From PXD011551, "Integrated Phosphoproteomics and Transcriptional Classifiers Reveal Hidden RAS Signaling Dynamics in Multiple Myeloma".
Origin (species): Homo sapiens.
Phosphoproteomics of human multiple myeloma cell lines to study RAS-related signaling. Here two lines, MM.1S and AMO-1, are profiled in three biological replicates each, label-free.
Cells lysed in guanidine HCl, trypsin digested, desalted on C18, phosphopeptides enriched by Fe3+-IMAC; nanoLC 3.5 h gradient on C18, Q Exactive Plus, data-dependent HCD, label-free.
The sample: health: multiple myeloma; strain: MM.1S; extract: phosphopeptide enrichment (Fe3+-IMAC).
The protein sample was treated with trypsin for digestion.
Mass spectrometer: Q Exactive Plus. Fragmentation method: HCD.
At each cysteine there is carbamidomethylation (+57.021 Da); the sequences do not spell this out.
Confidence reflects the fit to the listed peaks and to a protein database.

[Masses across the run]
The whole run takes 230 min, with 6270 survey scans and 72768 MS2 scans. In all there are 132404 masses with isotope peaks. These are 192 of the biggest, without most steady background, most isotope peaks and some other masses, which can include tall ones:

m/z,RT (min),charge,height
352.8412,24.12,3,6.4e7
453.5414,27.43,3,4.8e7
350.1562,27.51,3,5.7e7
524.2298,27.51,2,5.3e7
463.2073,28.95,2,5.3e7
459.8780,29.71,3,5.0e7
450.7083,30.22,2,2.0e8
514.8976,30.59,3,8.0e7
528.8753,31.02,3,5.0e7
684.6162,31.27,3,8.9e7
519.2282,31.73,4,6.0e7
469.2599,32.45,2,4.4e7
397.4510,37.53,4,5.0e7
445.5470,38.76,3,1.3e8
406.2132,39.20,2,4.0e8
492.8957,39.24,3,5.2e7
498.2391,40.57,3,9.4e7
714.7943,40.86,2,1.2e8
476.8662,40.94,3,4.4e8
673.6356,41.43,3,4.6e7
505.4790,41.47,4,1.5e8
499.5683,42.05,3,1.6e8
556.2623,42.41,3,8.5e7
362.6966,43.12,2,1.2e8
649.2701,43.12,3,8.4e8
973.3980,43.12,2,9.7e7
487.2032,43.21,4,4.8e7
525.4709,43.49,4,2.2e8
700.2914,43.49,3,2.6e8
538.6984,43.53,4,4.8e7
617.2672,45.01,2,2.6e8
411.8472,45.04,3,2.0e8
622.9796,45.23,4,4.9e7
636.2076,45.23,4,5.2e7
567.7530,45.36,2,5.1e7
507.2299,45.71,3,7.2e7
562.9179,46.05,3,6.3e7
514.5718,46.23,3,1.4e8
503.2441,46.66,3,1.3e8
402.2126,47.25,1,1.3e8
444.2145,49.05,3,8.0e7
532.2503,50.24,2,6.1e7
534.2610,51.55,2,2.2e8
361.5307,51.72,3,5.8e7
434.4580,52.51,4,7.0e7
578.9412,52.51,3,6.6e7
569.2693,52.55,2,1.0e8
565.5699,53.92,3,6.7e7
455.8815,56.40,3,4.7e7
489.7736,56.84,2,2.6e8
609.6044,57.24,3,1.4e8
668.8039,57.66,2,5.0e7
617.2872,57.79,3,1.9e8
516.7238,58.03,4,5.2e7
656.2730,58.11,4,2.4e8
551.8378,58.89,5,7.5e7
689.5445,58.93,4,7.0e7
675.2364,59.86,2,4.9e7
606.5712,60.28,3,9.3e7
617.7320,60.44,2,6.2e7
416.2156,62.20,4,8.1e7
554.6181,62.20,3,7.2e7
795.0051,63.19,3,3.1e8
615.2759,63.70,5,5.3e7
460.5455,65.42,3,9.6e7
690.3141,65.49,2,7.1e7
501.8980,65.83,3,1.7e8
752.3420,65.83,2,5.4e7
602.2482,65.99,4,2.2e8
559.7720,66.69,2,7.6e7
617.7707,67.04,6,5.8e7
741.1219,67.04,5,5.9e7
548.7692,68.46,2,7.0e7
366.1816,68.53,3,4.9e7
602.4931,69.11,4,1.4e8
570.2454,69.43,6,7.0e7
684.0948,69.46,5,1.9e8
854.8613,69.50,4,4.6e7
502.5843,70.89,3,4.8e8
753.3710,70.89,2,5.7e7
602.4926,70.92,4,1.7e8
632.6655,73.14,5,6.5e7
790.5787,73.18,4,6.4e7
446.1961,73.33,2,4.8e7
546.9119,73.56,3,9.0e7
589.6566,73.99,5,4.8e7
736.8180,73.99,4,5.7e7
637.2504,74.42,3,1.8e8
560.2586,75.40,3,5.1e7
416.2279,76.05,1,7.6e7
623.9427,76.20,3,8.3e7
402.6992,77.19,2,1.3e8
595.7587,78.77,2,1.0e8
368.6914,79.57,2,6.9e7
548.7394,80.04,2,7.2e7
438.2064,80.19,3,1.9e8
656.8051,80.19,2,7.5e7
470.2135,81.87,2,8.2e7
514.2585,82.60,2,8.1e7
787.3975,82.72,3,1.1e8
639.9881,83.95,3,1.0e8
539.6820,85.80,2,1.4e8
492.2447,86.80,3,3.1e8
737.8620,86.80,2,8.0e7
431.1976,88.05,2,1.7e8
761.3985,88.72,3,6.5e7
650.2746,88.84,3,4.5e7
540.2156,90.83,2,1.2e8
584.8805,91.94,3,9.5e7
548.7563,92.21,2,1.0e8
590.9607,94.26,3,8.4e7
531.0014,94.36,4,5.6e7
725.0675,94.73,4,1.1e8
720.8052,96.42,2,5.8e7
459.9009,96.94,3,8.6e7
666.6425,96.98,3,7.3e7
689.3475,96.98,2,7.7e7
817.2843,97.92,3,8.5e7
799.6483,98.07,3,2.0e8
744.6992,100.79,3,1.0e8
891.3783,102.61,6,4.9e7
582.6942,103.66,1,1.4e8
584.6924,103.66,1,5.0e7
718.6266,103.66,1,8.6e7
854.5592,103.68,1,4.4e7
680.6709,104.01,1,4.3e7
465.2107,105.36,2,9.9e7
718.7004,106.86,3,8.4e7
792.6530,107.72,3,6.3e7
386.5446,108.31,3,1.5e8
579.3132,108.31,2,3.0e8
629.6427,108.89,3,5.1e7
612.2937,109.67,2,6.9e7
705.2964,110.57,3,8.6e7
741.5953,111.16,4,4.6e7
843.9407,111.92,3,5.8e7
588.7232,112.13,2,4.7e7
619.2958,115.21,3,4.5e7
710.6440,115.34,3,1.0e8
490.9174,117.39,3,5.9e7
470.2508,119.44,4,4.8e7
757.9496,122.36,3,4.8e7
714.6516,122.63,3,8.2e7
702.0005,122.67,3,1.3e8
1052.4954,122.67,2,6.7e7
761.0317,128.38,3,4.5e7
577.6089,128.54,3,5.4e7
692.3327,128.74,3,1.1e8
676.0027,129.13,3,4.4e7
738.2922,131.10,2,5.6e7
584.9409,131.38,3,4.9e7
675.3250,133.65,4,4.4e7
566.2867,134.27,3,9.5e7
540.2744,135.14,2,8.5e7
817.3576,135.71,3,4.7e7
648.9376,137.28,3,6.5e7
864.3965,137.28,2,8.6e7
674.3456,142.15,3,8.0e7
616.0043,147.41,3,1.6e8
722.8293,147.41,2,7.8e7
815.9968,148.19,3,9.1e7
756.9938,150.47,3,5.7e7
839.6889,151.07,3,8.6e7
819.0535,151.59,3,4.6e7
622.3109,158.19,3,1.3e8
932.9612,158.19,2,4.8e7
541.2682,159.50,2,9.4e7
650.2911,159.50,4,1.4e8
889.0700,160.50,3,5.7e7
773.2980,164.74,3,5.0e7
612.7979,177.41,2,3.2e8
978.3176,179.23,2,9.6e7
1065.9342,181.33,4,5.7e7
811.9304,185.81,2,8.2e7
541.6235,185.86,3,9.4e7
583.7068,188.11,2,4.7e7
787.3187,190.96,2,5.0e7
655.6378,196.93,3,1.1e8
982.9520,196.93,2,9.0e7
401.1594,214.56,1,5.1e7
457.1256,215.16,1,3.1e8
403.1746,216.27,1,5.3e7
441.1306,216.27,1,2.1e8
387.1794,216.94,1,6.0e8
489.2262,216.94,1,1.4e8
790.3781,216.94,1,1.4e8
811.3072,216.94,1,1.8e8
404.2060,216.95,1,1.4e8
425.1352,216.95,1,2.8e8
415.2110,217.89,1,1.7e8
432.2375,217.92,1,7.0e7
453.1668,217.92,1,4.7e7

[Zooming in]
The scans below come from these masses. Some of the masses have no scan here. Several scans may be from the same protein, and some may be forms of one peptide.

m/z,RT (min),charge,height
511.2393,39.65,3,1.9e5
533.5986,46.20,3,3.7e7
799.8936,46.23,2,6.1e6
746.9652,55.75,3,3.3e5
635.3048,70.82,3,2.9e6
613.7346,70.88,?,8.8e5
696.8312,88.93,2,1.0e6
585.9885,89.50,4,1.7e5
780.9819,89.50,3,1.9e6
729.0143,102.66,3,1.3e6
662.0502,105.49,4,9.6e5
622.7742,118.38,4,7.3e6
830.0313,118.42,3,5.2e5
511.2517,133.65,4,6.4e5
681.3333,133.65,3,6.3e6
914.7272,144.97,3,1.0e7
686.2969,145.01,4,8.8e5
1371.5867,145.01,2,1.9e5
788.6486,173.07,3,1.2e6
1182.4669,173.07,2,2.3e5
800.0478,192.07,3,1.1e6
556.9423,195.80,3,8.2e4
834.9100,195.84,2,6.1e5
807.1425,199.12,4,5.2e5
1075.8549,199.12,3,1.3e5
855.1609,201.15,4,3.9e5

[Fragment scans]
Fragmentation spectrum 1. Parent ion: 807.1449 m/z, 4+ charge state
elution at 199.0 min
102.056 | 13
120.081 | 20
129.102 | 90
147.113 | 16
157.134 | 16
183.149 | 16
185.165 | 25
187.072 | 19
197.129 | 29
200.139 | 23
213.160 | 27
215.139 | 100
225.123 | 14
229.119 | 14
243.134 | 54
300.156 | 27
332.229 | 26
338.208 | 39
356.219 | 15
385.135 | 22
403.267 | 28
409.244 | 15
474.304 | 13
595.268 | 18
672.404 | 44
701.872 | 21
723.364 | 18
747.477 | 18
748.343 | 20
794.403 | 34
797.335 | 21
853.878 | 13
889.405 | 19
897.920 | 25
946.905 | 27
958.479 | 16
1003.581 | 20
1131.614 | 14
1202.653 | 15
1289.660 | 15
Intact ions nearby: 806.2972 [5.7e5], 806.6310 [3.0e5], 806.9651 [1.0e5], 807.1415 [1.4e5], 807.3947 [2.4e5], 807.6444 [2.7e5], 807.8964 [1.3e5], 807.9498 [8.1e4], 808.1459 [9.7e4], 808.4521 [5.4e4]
ID: ELLAKPIGPDDAIDALSSDFTCGS(ph)PTAAGKK
Certainty: high
What each peak is: [(215.139, "a2"), (129.102, "y1-H2O"), (243.134, "b2"), (672.404, "y7"), (338.208, "b3-H2O"), (403.267, "y4"), (946.905, "y18 2+"), (300.156, "DAI internal"), (332.229, "y3"), (897.920, "y18-H3PO4 2+"), (200.139, "AK internal"), (385.135, "GPDD internal"), (797.335, "y15 2+"), (120.081, "imm. F"), (748.343, "y15-H3PO4 2+"), (187.072, "DA internal"), (747.477, "b7-H2O"), (595.268, "PIGPDD internal"), (958.479, "y10-H3PO4"), (147.113, "y1"), (409.244, "b4-H2O"), (1202.653, "b12-H2O"), (356.219, "b3"), (225.123, "b2-H2O"), (1131.614, "b11-H2O"), (229.119, "ID internal"), (474.304, "y5"), (102.056, "a1"), (853.878, "y16 2+")]

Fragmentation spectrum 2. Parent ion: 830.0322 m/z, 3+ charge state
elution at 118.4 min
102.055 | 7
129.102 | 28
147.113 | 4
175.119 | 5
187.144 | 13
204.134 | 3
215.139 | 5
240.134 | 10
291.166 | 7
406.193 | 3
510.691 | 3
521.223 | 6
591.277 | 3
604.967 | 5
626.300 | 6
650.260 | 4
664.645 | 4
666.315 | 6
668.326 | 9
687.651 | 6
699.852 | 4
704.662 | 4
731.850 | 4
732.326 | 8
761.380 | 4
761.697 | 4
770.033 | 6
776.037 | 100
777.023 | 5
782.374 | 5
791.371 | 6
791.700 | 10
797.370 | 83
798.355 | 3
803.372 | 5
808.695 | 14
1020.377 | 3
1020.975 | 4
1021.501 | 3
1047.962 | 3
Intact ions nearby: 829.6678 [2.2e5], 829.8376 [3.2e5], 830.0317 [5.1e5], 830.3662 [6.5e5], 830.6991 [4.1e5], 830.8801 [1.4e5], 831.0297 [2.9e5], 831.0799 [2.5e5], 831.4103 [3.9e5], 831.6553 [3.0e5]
ID: TLDS(ph)DEERPRPAPPDWSHM(ox)R
Certainty: high
What each peak is: [(797.370, "parent-H3PO4 3+"), (808.695, "parent-CH4SO 3+"), (187.144, "a2"), (668.326, "y5-CH4SO"), (732.326, "y5"), (102.055, "imm. E"), (521.223, "y8 2+"), (175.119, "y1"), (215.139, "b2"), (731.850, "y12 2+"), (699.852, "y12-CH4SO 2+"), (591.277, "b10-H3PO4 2+")]

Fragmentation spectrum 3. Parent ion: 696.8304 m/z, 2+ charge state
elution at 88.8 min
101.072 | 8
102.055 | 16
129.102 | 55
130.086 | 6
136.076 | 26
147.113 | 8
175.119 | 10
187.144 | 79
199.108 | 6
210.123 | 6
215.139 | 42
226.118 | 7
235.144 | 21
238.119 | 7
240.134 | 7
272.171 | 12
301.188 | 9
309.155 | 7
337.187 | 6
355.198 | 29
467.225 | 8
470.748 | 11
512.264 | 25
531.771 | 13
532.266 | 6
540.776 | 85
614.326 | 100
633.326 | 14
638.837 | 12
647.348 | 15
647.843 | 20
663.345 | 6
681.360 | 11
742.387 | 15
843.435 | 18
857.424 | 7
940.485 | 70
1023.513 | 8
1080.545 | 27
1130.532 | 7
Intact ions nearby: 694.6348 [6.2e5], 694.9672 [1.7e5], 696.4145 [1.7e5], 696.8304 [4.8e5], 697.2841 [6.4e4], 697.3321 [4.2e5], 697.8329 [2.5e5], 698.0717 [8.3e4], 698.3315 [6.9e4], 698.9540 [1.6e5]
ID: TLGT(ph)PTQPGSTPR
Certainty: very high
What each peak is: [(614.326, "y6"), (540.776, "y11-H3PO4 2+"), (187.144, "a2"), (940.485, "y9"), (215.139, "b2"), (355.198, "b4-H3PO4"), (1080.545, "y11-H3PO4"), (512.264, "y10-H3PO4 2+"), (647.843, "parent-H3PO4 2+"), (843.435, "y8"), (742.387, "y7"), (272.171, "y2"), (470.748, "y9 2+"), (681.360, "b7-H3PO4"), (175.119, "y1"), (101.072, "imm. Q"), (1023.513, "b11-H3PO4"), (226.118, "QP internal"), (199.108, "PT internal")]

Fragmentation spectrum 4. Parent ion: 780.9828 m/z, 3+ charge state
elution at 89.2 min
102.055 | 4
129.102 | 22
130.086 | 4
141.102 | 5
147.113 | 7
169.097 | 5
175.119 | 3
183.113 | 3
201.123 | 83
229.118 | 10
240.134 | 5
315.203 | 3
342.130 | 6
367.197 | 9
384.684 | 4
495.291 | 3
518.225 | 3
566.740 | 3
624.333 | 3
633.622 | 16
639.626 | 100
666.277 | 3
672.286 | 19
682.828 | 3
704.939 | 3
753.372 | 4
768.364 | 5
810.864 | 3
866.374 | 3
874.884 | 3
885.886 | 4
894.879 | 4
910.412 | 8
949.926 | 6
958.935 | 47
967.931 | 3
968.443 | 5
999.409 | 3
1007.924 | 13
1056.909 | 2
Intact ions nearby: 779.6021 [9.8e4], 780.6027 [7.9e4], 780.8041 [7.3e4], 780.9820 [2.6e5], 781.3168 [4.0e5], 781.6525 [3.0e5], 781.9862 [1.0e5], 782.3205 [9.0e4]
ID: DLPAQRGEES(ph)S(ph)EEEEKGYK
Certainty: high
What each peak is: [(201.123, "a2"), (129.102, "y1-H2O"), (1007.924, "y17-H3PO4 2+"), (229.118, "b2"), (367.197, "y3"), (147.113, "y1"), (130.086, "y1-NH3"), (102.055, "imm. E"), (753.372, "y6"), (704.939, "y17 3+"), (495.291, "y4"), (624.333, "y5"), (1056.909, "y17 2+")]

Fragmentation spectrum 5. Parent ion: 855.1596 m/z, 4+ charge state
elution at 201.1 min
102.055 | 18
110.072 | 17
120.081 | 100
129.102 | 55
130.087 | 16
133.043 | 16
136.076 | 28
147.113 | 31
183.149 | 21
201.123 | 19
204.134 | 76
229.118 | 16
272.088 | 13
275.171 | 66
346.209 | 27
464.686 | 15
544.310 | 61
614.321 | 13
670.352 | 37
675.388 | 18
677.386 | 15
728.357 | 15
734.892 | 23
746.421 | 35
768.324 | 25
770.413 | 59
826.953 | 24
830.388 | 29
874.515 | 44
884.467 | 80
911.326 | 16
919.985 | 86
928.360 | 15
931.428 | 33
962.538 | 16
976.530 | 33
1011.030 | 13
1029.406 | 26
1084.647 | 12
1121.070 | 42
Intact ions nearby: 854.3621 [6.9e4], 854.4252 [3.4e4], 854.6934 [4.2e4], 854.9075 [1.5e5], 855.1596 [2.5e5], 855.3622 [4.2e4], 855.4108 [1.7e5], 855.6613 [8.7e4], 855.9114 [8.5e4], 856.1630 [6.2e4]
ID: YRELLAKPIGPDDAIDALSSDFTCGS(ph)PTAAGK at M+1
Certainty: very high
What each peak is: [(120.081, "imm. F"), (919.985, "b17 2+"), (884.467, "b16 2+"), (204.134, "y2"), (275.171, "y3"), (544.310, "y6"), (770.413, "b14 2+"), (129.102, "y1-H2O"), (874.515, "b7"), (1121.070, "b21 2+"), (670.352, "y8-H3PO4"), (746.421, "b6"), (931.428, "y10-H3PO4"), (976.530, "b18 2+"), (147.113, "y1"), (830.388, "y9-H3PO4"), (136.076, "imm. Y"), (346.209, "y4"), (1029.406, "y10"), (768.324, "y8"), (826.953, "b15 2+"), (734.892, "b13 2+"), (201.123, "LS internal"), (675.388, "b5"), (102.055, "imm. E"), (133.043, "imm. C(cam)"), (130.087, "y1-NH3"), (229.118, "ID internal"), (911.326, "y9-NH3"), (464.686, "y9 2+"), (677.386, "b12 2+"), (928.360, "y9"), (1011.030, "b19-H2O 2+"), (1084.647, "b9")]

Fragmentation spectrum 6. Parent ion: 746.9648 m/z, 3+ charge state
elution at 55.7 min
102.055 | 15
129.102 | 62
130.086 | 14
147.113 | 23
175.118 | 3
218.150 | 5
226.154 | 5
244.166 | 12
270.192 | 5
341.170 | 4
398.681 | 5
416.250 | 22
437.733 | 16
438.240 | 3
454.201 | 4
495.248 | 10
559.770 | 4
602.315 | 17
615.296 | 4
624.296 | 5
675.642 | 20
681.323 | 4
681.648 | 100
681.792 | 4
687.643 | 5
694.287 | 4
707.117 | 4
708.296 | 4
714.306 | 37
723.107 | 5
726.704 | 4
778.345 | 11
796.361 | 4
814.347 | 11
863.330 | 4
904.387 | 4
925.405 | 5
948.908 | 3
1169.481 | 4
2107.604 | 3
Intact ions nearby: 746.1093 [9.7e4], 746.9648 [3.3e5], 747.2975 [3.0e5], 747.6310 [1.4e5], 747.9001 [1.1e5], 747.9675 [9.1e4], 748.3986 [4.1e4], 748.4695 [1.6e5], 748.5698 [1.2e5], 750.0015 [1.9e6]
ID: RLS(ph)GS(ph)SEDEEDSGKGEPTAK
Certainty: very low
Close rivals: RLS(ph)GSS(ph)EDEEDSGKGEPTAK [very low]; RLSGS(ph)S(ph)EDEEDSGKGEPTAK [very low]
Same sequence; the site is what is uncertain.
What each peak is (best match): [(129.102, "y1-H2O"), (714.306, "parent-H3PO4 3+"), (147.113, "y1"), (416.250, "y4"), (602.315, "y6"), (437.733, "y9 2+"), (102.055, "imm. E"), (130.086, "y1-NH3"), (495.248, "y10 2+"), (218.150, "y2"), (270.192, "b2"), (624.296, "y12 2+"), (863.330, "b16-H3PO4 2+"), (559.770, "y11 2+")]

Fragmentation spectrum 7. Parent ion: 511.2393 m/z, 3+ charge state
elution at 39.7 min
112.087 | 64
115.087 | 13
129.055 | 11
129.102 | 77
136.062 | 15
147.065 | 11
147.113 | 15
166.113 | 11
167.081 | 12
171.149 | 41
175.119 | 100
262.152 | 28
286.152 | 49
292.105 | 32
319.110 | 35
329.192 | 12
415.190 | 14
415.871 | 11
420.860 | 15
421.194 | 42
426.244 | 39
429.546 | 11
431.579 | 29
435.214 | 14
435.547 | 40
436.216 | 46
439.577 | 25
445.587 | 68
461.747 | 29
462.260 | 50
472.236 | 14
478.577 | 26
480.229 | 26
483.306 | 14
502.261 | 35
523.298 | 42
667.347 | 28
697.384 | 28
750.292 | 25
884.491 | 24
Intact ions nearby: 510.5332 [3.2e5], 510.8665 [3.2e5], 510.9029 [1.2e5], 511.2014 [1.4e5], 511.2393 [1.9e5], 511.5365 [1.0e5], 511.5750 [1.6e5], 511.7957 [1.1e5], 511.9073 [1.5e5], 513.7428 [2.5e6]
ID: RGSS(ph)AAASPGSPPPGR
Certainty: low
Close rivals: RGS(ph)SAAASPGSPPPGR [very low]; RGSSAAAS(ph)PGSPPPGR [very low]
Same sequence; the site is what is uncertain.
What each peak is (best match): [(175.119, "y1"), (112.087, "imm. R-NH3"), (436.216, "PGSPP internal"), (523.298, "y5"), (426.244, "y4"), (461.747, "y10 2+"), (262.152, "y5 2+"), (667.347, "y7"), (478.577, "parent-H3PO4 3+"), (750.292, "b8-H2O"), (329.192, "y3")]

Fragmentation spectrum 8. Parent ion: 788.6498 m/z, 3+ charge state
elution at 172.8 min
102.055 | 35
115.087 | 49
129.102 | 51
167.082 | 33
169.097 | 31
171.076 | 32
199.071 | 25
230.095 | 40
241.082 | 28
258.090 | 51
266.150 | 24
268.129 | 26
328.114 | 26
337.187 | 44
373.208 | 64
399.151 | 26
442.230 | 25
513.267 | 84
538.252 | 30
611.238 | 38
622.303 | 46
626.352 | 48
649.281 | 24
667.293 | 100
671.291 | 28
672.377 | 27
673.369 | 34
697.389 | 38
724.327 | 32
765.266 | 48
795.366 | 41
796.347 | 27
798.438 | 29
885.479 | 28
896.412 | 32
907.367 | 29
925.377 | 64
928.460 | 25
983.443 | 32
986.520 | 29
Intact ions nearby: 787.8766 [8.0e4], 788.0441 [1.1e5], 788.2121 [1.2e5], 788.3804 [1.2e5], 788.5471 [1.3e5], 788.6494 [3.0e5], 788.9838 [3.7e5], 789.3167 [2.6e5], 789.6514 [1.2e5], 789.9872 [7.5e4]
ID: EEPLS(ph)EEEPCTSTAIAS(ph)PEK
Certainty: very high
What each peak is: [(667.293, "b6-H3PO4"), (513.267, "y5-H3PO4"), (373.208, "y3"), (925.377, "b8-H3PO4"), (129.102, "y1-H2O"), (258.090, "PC internal"), (765.266, "b6"), (626.352, "y6-H3PO4"), (622.303, "y12-H3PO4 2+"), (795.366, "y7"), (230.095, "PC-CO internal"), (697.389, "y7-H3PO4"), (611.238, "y5"), (102.055, "a1"), (983.443, "y9"), (724.327, "y6"), (896.412, "y8"), (538.252, "b5-H3PO4"), (986.520, "y10-H3PO4"), (798.438, "y8-H3PO4"), (241.082, "b2-H2O"), (671.291, "y12 2+"), (442.230, "y4-H3PO4")]

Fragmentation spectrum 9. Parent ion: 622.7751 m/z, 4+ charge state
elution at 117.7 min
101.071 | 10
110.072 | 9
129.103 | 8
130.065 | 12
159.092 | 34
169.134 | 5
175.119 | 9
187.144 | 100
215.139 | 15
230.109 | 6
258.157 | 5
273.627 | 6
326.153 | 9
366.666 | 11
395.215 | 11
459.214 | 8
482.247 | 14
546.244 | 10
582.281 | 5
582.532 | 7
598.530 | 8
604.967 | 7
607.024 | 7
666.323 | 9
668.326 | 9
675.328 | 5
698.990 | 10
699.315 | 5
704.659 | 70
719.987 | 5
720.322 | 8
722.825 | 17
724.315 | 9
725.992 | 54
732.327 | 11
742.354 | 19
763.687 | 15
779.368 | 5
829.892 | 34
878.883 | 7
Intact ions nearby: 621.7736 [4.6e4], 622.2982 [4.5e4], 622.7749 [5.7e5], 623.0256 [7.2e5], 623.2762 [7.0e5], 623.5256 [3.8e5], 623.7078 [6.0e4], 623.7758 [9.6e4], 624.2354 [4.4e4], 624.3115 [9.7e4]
The same neutral mass as scan 2, in a different charge state. The peaks in common include scan 2's b2, y1 and y5.
ID: TLDS(ph)DEERPRPAPPDWSHM(ox)R
Certainty: high
What each peak is: [(187.144, "a2"), (159.092, "imm. W"), (829.892, "b15-H3PO4 2+"), (215.139, "b2"), (482.247, "y4-CH4SO"), (366.666, "y5 2+"), (395.215, "y3-CH4SO"), (732.327, "y5"), (546.244, "y4"), (175.119, "y1"), (724.315, "b12 2+"), (668.326, "y5-CH4SO"), (110.072, "imm. H"), (459.214, "y3"), (878.883, "b15 2+"), (230.109, "y3 2+"), (273.627, "y4 2+"), (258.157, "y2-CH4SO"), (675.328, "b12-H3PO4 2+")]

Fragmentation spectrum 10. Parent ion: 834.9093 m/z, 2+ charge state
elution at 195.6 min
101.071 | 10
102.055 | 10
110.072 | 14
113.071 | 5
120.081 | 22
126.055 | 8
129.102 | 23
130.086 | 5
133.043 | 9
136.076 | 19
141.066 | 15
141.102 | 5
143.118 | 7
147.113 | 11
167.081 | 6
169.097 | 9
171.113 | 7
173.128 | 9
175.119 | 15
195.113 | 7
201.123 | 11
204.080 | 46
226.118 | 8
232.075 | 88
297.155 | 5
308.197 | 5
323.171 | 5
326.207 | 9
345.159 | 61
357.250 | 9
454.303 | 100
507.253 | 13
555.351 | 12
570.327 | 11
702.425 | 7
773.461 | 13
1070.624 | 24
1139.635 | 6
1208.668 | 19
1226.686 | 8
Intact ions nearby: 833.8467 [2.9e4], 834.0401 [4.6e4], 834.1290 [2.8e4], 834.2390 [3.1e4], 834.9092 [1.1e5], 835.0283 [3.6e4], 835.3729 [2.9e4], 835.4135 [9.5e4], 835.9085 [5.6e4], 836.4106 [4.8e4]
ID: CALSS(ph)PSLAFTPPIK
Certainty: very high
What each peak is: [(454.303, "y4"), (232.075, "b2"), (345.159, "b3"), (204.080, "a2"), (1070.624, "y10"), (129.102, "y1-H2O"), (120.081, "imm. F"), (773.461, "y7"), (555.351, "y5"), (570.327, "y11-H3PO4 2+"), (147.113, "y1"), (201.123, "LS internal"), (133.043, "a1"), (173.128, "LS-CO internal"), (357.250, "y3"), (1226.686, "y12-H3PO4"), (195.113, "PP internal"), (702.425, "y6"), (130.086, "y1-NH3"), (308.197, "PPI internal")]

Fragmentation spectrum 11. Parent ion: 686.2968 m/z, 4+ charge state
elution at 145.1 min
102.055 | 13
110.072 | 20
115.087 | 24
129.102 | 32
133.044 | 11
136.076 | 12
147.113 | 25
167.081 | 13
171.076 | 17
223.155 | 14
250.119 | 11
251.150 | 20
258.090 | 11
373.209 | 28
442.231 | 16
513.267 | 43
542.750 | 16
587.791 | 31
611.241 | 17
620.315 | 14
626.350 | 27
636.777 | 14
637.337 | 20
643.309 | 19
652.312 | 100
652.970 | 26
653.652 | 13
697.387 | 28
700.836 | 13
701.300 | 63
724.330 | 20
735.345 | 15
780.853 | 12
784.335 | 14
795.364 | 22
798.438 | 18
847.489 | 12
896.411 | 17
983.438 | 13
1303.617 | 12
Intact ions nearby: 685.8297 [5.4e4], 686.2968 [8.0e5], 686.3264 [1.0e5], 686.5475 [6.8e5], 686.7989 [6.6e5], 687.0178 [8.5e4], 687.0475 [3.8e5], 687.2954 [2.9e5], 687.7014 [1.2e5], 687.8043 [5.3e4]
Against scan 8, the neutral mass is about 378.23 Da heavier. The peaks in common include scan 8's y3, y5, y6, y7, y8 and y9.
ID: HIKEEPLS(ph)EEEPCTSTAIAS(ph)PEK
Certainty: very high
What each peak is: [(652.312, "b11-H3PO4 2+"), (701.300, "b11 2+"), (513.267, "y5-H3PO4"), (129.102, "y1-H2O"), (587.791, "b10-H3PO4 2+"), (373.209, "y3"), (697.387, "y7-H3PO4"), (626.350, "y6-H3PO4"), (147.113, "y1"), (795.364, "y7"), (251.150, "b2"), (724.330, "y6"), (110.072, "imm. H"), (637.337, "b5"), (798.438, "y8-H3PO4"), (896.411, "y8"), (611.241, "y5"), (442.231, "y4-H3PO4"), (542.750, "y10 2+"), (636.777, "b10 2+"), (223.155, "a2"), (700.836, "b12-H3PO4 2+"), (983.438, "y9"), (102.055, "imm. E"), (780.853, "b13-H3PO4 2+"), (1303.617, "b11-H3PO4"), (133.044, "imm. C(cam)"), (258.090, "PC internal")]

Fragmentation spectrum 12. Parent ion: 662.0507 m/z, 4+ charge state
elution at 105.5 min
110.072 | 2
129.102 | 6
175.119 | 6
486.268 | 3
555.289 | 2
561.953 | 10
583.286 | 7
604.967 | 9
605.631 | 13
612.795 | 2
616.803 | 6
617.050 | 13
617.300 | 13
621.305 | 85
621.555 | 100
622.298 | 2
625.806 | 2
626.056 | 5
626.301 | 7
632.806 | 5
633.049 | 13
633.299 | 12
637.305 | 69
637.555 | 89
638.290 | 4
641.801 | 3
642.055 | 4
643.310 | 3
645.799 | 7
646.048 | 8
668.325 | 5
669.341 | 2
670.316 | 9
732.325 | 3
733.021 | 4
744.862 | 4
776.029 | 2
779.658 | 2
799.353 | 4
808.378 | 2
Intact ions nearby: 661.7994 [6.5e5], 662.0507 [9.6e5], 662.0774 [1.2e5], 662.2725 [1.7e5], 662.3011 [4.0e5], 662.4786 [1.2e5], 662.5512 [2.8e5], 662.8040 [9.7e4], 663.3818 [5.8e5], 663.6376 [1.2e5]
ID: RTLDS(ph)DEERPRPAPPDWSHM(ox)R at M+1
Certainty: moderate
What each peak is: [(637.555, "parent-H3PO4 4+ iso1"), (637.305, "parent-H3PO4 4+"), (670.316, "b6-H3PO4"), (646.048, "parent-CH4SO 4+ iso1"), (645.799, "parent-CH4SO 4+"), (626.301, "y15 3+"), (583.286, "y14 3+"), (175.119, "y1"), (668.325, "y5-CH4SO"), (799.353, "b7-H3PO4"), (638.290, "b16 3+"), (732.325, "y5"), (486.268, "b4"), (555.289, "b5-H3PO4"), (110.072, "imm. H")]

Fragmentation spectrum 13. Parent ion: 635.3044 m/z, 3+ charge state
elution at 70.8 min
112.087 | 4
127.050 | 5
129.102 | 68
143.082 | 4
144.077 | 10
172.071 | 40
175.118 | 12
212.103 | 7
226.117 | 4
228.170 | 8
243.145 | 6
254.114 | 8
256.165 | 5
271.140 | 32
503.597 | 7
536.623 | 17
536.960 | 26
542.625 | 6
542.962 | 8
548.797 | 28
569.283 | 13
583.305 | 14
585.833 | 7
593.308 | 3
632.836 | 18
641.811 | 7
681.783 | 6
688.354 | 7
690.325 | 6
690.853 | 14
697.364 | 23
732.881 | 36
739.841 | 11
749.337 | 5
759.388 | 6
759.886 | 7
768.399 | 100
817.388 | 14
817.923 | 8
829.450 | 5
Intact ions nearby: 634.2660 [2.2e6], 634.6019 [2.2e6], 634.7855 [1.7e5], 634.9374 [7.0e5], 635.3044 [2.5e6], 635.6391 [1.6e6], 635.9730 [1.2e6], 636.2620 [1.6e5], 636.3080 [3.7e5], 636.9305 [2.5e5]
ID: NGVAAEVS(ph)PAKEENPRR
Certainty: very high
What each peak is: [(768.399, "y14-H3PO4 2+"), (172.071, "b2"), (732.881, "y13-H3PO4 2+"), (271.140, "b3"), (548.797, "y9 2+"), (697.364, "y12-H3PO4 2+"), (632.836, "y11-H3PO4 2+"), (817.388, "y14 2+"), (583.305, "y10-H3PO4 2+"), (175.118, "y1"), (144.077, "a2"), (254.114, "b3-NH3"), (212.103, "NP internal"), (243.145, "a3"), (143.082, "AA internal"), (112.087, "imm. R-NH3")]

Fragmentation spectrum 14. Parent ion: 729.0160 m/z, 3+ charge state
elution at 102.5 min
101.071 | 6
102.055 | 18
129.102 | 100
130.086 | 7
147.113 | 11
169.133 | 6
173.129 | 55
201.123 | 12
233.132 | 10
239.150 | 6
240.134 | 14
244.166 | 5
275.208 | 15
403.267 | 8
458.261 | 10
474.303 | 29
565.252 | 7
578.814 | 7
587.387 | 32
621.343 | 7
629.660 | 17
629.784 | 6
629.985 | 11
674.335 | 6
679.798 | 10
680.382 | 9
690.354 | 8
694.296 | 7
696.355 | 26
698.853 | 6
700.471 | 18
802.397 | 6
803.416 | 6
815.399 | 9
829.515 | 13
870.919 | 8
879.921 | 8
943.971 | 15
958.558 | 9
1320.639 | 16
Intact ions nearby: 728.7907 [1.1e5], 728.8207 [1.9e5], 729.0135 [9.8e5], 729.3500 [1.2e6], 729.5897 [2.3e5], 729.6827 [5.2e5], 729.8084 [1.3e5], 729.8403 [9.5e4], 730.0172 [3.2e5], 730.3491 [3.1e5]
ID: SLKESEQES(ph)EEEILAQKK
Certainty: very high
What each peak is: [(129.102, "y1-H2O"), (173.129, "a2"), (587.387, "y5"), (474.303, "y4"), (696.355, "parent-H3PO4 3+"), (700.471, "y6"), (102.055, "imm. E"), (943.971, "y16-H3PO4 2+"), (275.208, "y2"), (829.515, "y7"), (201.123, "b2"), (147.113, "y1"), (458.261, "b4"), (815.399, "y14-H3PO4 2+"), (958.558, "y8"), (879.921, "y15-H3PO4 2+"), (403.267, "y3"), (130.086, "y1-NH3"), (578.814, "y10-H3PO4 2+"), (694.296, "b12-H3PO4 2+"), (565.252, "b10-H3PO4 2+"), (802.397, "b7"), (101.071, "imm. Q"), (674.335, "b6")]

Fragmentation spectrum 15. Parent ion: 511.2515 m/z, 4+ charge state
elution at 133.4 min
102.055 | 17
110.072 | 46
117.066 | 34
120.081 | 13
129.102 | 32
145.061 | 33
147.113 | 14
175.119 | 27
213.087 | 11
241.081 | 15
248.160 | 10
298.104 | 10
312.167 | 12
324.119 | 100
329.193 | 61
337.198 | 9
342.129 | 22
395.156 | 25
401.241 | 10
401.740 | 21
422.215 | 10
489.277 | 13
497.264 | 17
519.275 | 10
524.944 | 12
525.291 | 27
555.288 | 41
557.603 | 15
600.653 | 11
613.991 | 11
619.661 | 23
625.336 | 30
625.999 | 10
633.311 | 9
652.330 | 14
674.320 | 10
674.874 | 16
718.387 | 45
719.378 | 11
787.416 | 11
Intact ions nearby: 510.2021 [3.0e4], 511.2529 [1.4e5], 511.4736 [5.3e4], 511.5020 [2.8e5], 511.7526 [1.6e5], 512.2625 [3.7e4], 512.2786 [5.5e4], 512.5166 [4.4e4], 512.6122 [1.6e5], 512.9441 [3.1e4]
ID: SGGGLHSVAEGVRLS(ph)PEPGR
Certainty: very high
What each peak is: [(329.193, "y3"), (110.072, "imm. H"), (718.387, "y14-H3PO4 2+"), (555.288, "y5"), (117.066, "a2"), (145.061, "b2"), (625.336, "y12-H3PO4 2+"), (175.119, "y1"), (525.291, "y10-H3PO4 2+"), (102.055, "imm. E"), (674.874, "y13-H3PO4 2+"), (557.603, "y15 3+"), (312.167, "y3-NH3"), (674.320, "y12 2+"), (633.311, "y18 3+")]

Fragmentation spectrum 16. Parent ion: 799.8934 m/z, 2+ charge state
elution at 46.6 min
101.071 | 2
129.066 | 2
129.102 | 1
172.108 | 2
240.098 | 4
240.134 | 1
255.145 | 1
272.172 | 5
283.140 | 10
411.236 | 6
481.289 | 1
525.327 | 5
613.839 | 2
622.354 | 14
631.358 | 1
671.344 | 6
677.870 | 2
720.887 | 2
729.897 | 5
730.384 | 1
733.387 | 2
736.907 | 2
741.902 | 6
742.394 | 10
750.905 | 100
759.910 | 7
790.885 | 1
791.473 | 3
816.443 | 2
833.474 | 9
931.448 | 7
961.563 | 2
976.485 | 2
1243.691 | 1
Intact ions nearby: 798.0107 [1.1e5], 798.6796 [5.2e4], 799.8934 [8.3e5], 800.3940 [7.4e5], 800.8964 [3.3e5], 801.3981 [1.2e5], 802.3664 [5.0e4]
ID: (ac)-SQPGQKPAAS(ph)PRPR
Certainty: high
What each peak is: [(750.905, "parent-H3PO4 2+"), (622.354, "y12-H3PO4 2+"), (283.140, "QPG internal"), (833.474, "y8-H3PO4"), (931.448, "y8"), (671.344, "y12 2+"), (411.236, "PGQK internal"), (525.327, "y4"), (272.172, "y2"), (240.098, "b2-H2O"), (961.563, "y9-H3PO4"), (976.485, "b10-H3PO4"), (101.071, "imm. Q"), (481.289, "y9-H3PO4 2+"), (240.134, "PAA internal"), (255.145, "y2-NH3"), (1243.691, "y12-H3PO4"), (790.885, "parent-H2O 2+")]

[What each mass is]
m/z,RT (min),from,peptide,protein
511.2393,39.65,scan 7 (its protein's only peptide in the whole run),RGSS(ph)AAASPGSPPPGR (site uncertain),STK32C (rests on one peptide)
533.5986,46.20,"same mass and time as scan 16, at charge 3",(ac)-SQPGQKPAAS(ph)PRPR,CAST
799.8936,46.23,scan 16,(ac)-SQPGQKPAAS(ph)PRPR,CAST
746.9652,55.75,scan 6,RLS(ph)GS(ph)SEDEEDSGKGEPTAK (site uncertain),HIRIP3
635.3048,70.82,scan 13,NGVAAEVS(ph)PAKEENPRR,HIRIP3
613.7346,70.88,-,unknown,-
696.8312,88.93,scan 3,TLGT(ph)PTQPGSTPR,NUP35
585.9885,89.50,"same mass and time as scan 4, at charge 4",DLPAQRGEES(ph)S(ph)EEEEKGYK,HIRIP3
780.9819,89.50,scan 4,DLPAQRGEES(ph)S(ph)EEEEKGYK,HIRIP3
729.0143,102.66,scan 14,SLKESEQES(ph)EEEILAQKK,HIRIP3
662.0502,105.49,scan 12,RTLDS(ph)DEERPRPAPPDWSHM(ox)R at M+1 (uncertain),"HIRIP3, if the peptide is right"
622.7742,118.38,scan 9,TLDS(ph)DEERPRPAPPDWSHM(ox)R,HIRIP3
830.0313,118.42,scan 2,TLDS(ph)DEERPRPAPPDWSHM(ox)R,HIRIP3
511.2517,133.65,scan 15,SGGGLHSVAEGVRLS(ph)PEPGR,ZNHIT6
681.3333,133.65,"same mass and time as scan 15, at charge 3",SGGGLHSVAEGVRLS(ph)PEPGR,ZNHIT6
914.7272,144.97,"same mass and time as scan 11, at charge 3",HIKEEPLS(ph)EEEPCTSTAIAS(ph)PEK,NOP58
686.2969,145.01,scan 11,HIKEEPLS(ph)EEEPCTSTAIAS(ph)PEK,NOP58
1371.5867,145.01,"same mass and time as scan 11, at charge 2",HIKEEPLS(ph)EEEPCTSTAIAS(ph)PEK,NOP58
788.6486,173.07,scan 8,EEPLS(ph)EEEPCTSTAIAS(ph)PEK,NOP58
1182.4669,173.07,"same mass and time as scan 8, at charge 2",EEPLS(ph)EEEPCTSTAIAS(ph)PEK,NOP58
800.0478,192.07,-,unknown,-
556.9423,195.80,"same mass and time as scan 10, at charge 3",CALSS(ph)PSLAFTPPIK,NUP35
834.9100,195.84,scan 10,CALSS(ph)PSLAFTPPIK,NUP35
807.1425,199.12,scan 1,ELLAKPIGPDDAIDALSSDFTCGS(ph)PTAAGKK,CAST (or a close relative)
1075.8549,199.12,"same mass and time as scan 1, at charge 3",ELLAKPIGPDDAIDALSSDFTCGS(ph)PTAAGKK,CAST (or a close relative)
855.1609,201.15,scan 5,YRELLAKPIGPDDAIDALSSDFTCGS(ph)PTAAGK at M+1,CAST (or a close relative)

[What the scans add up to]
- Scans 1, 5 and 16: 3 peptides of Isoform 5 of Calpastatin (CAST, P20810-5). These scans cover residues 2-15 and 266-298 of its 756 residues. 2 of the peptides could also come from a close relative.
- Scans 2, 4, 6, 9, 13 and 14: 5 peptides of HIRA-interacting protein 3 (HIRIP3, Q9BW71). These scans cover residues 118-134, 150-168, 219-236, 328-347 and 527-546 of its 556 residues. Scan 12 may belong here too.
- Scans 3 and 10: 2 peptides of Nucleoporin NUP35 (NUP35, Q8NFH5). These scans cover residues 255-282 of its 326 residues.
- Scans 8 and 11: 2 peptides of Nucleolar protein 58 (NOP58, Q9Y2X3). These scans cover residues 495-517 of its 529 residues.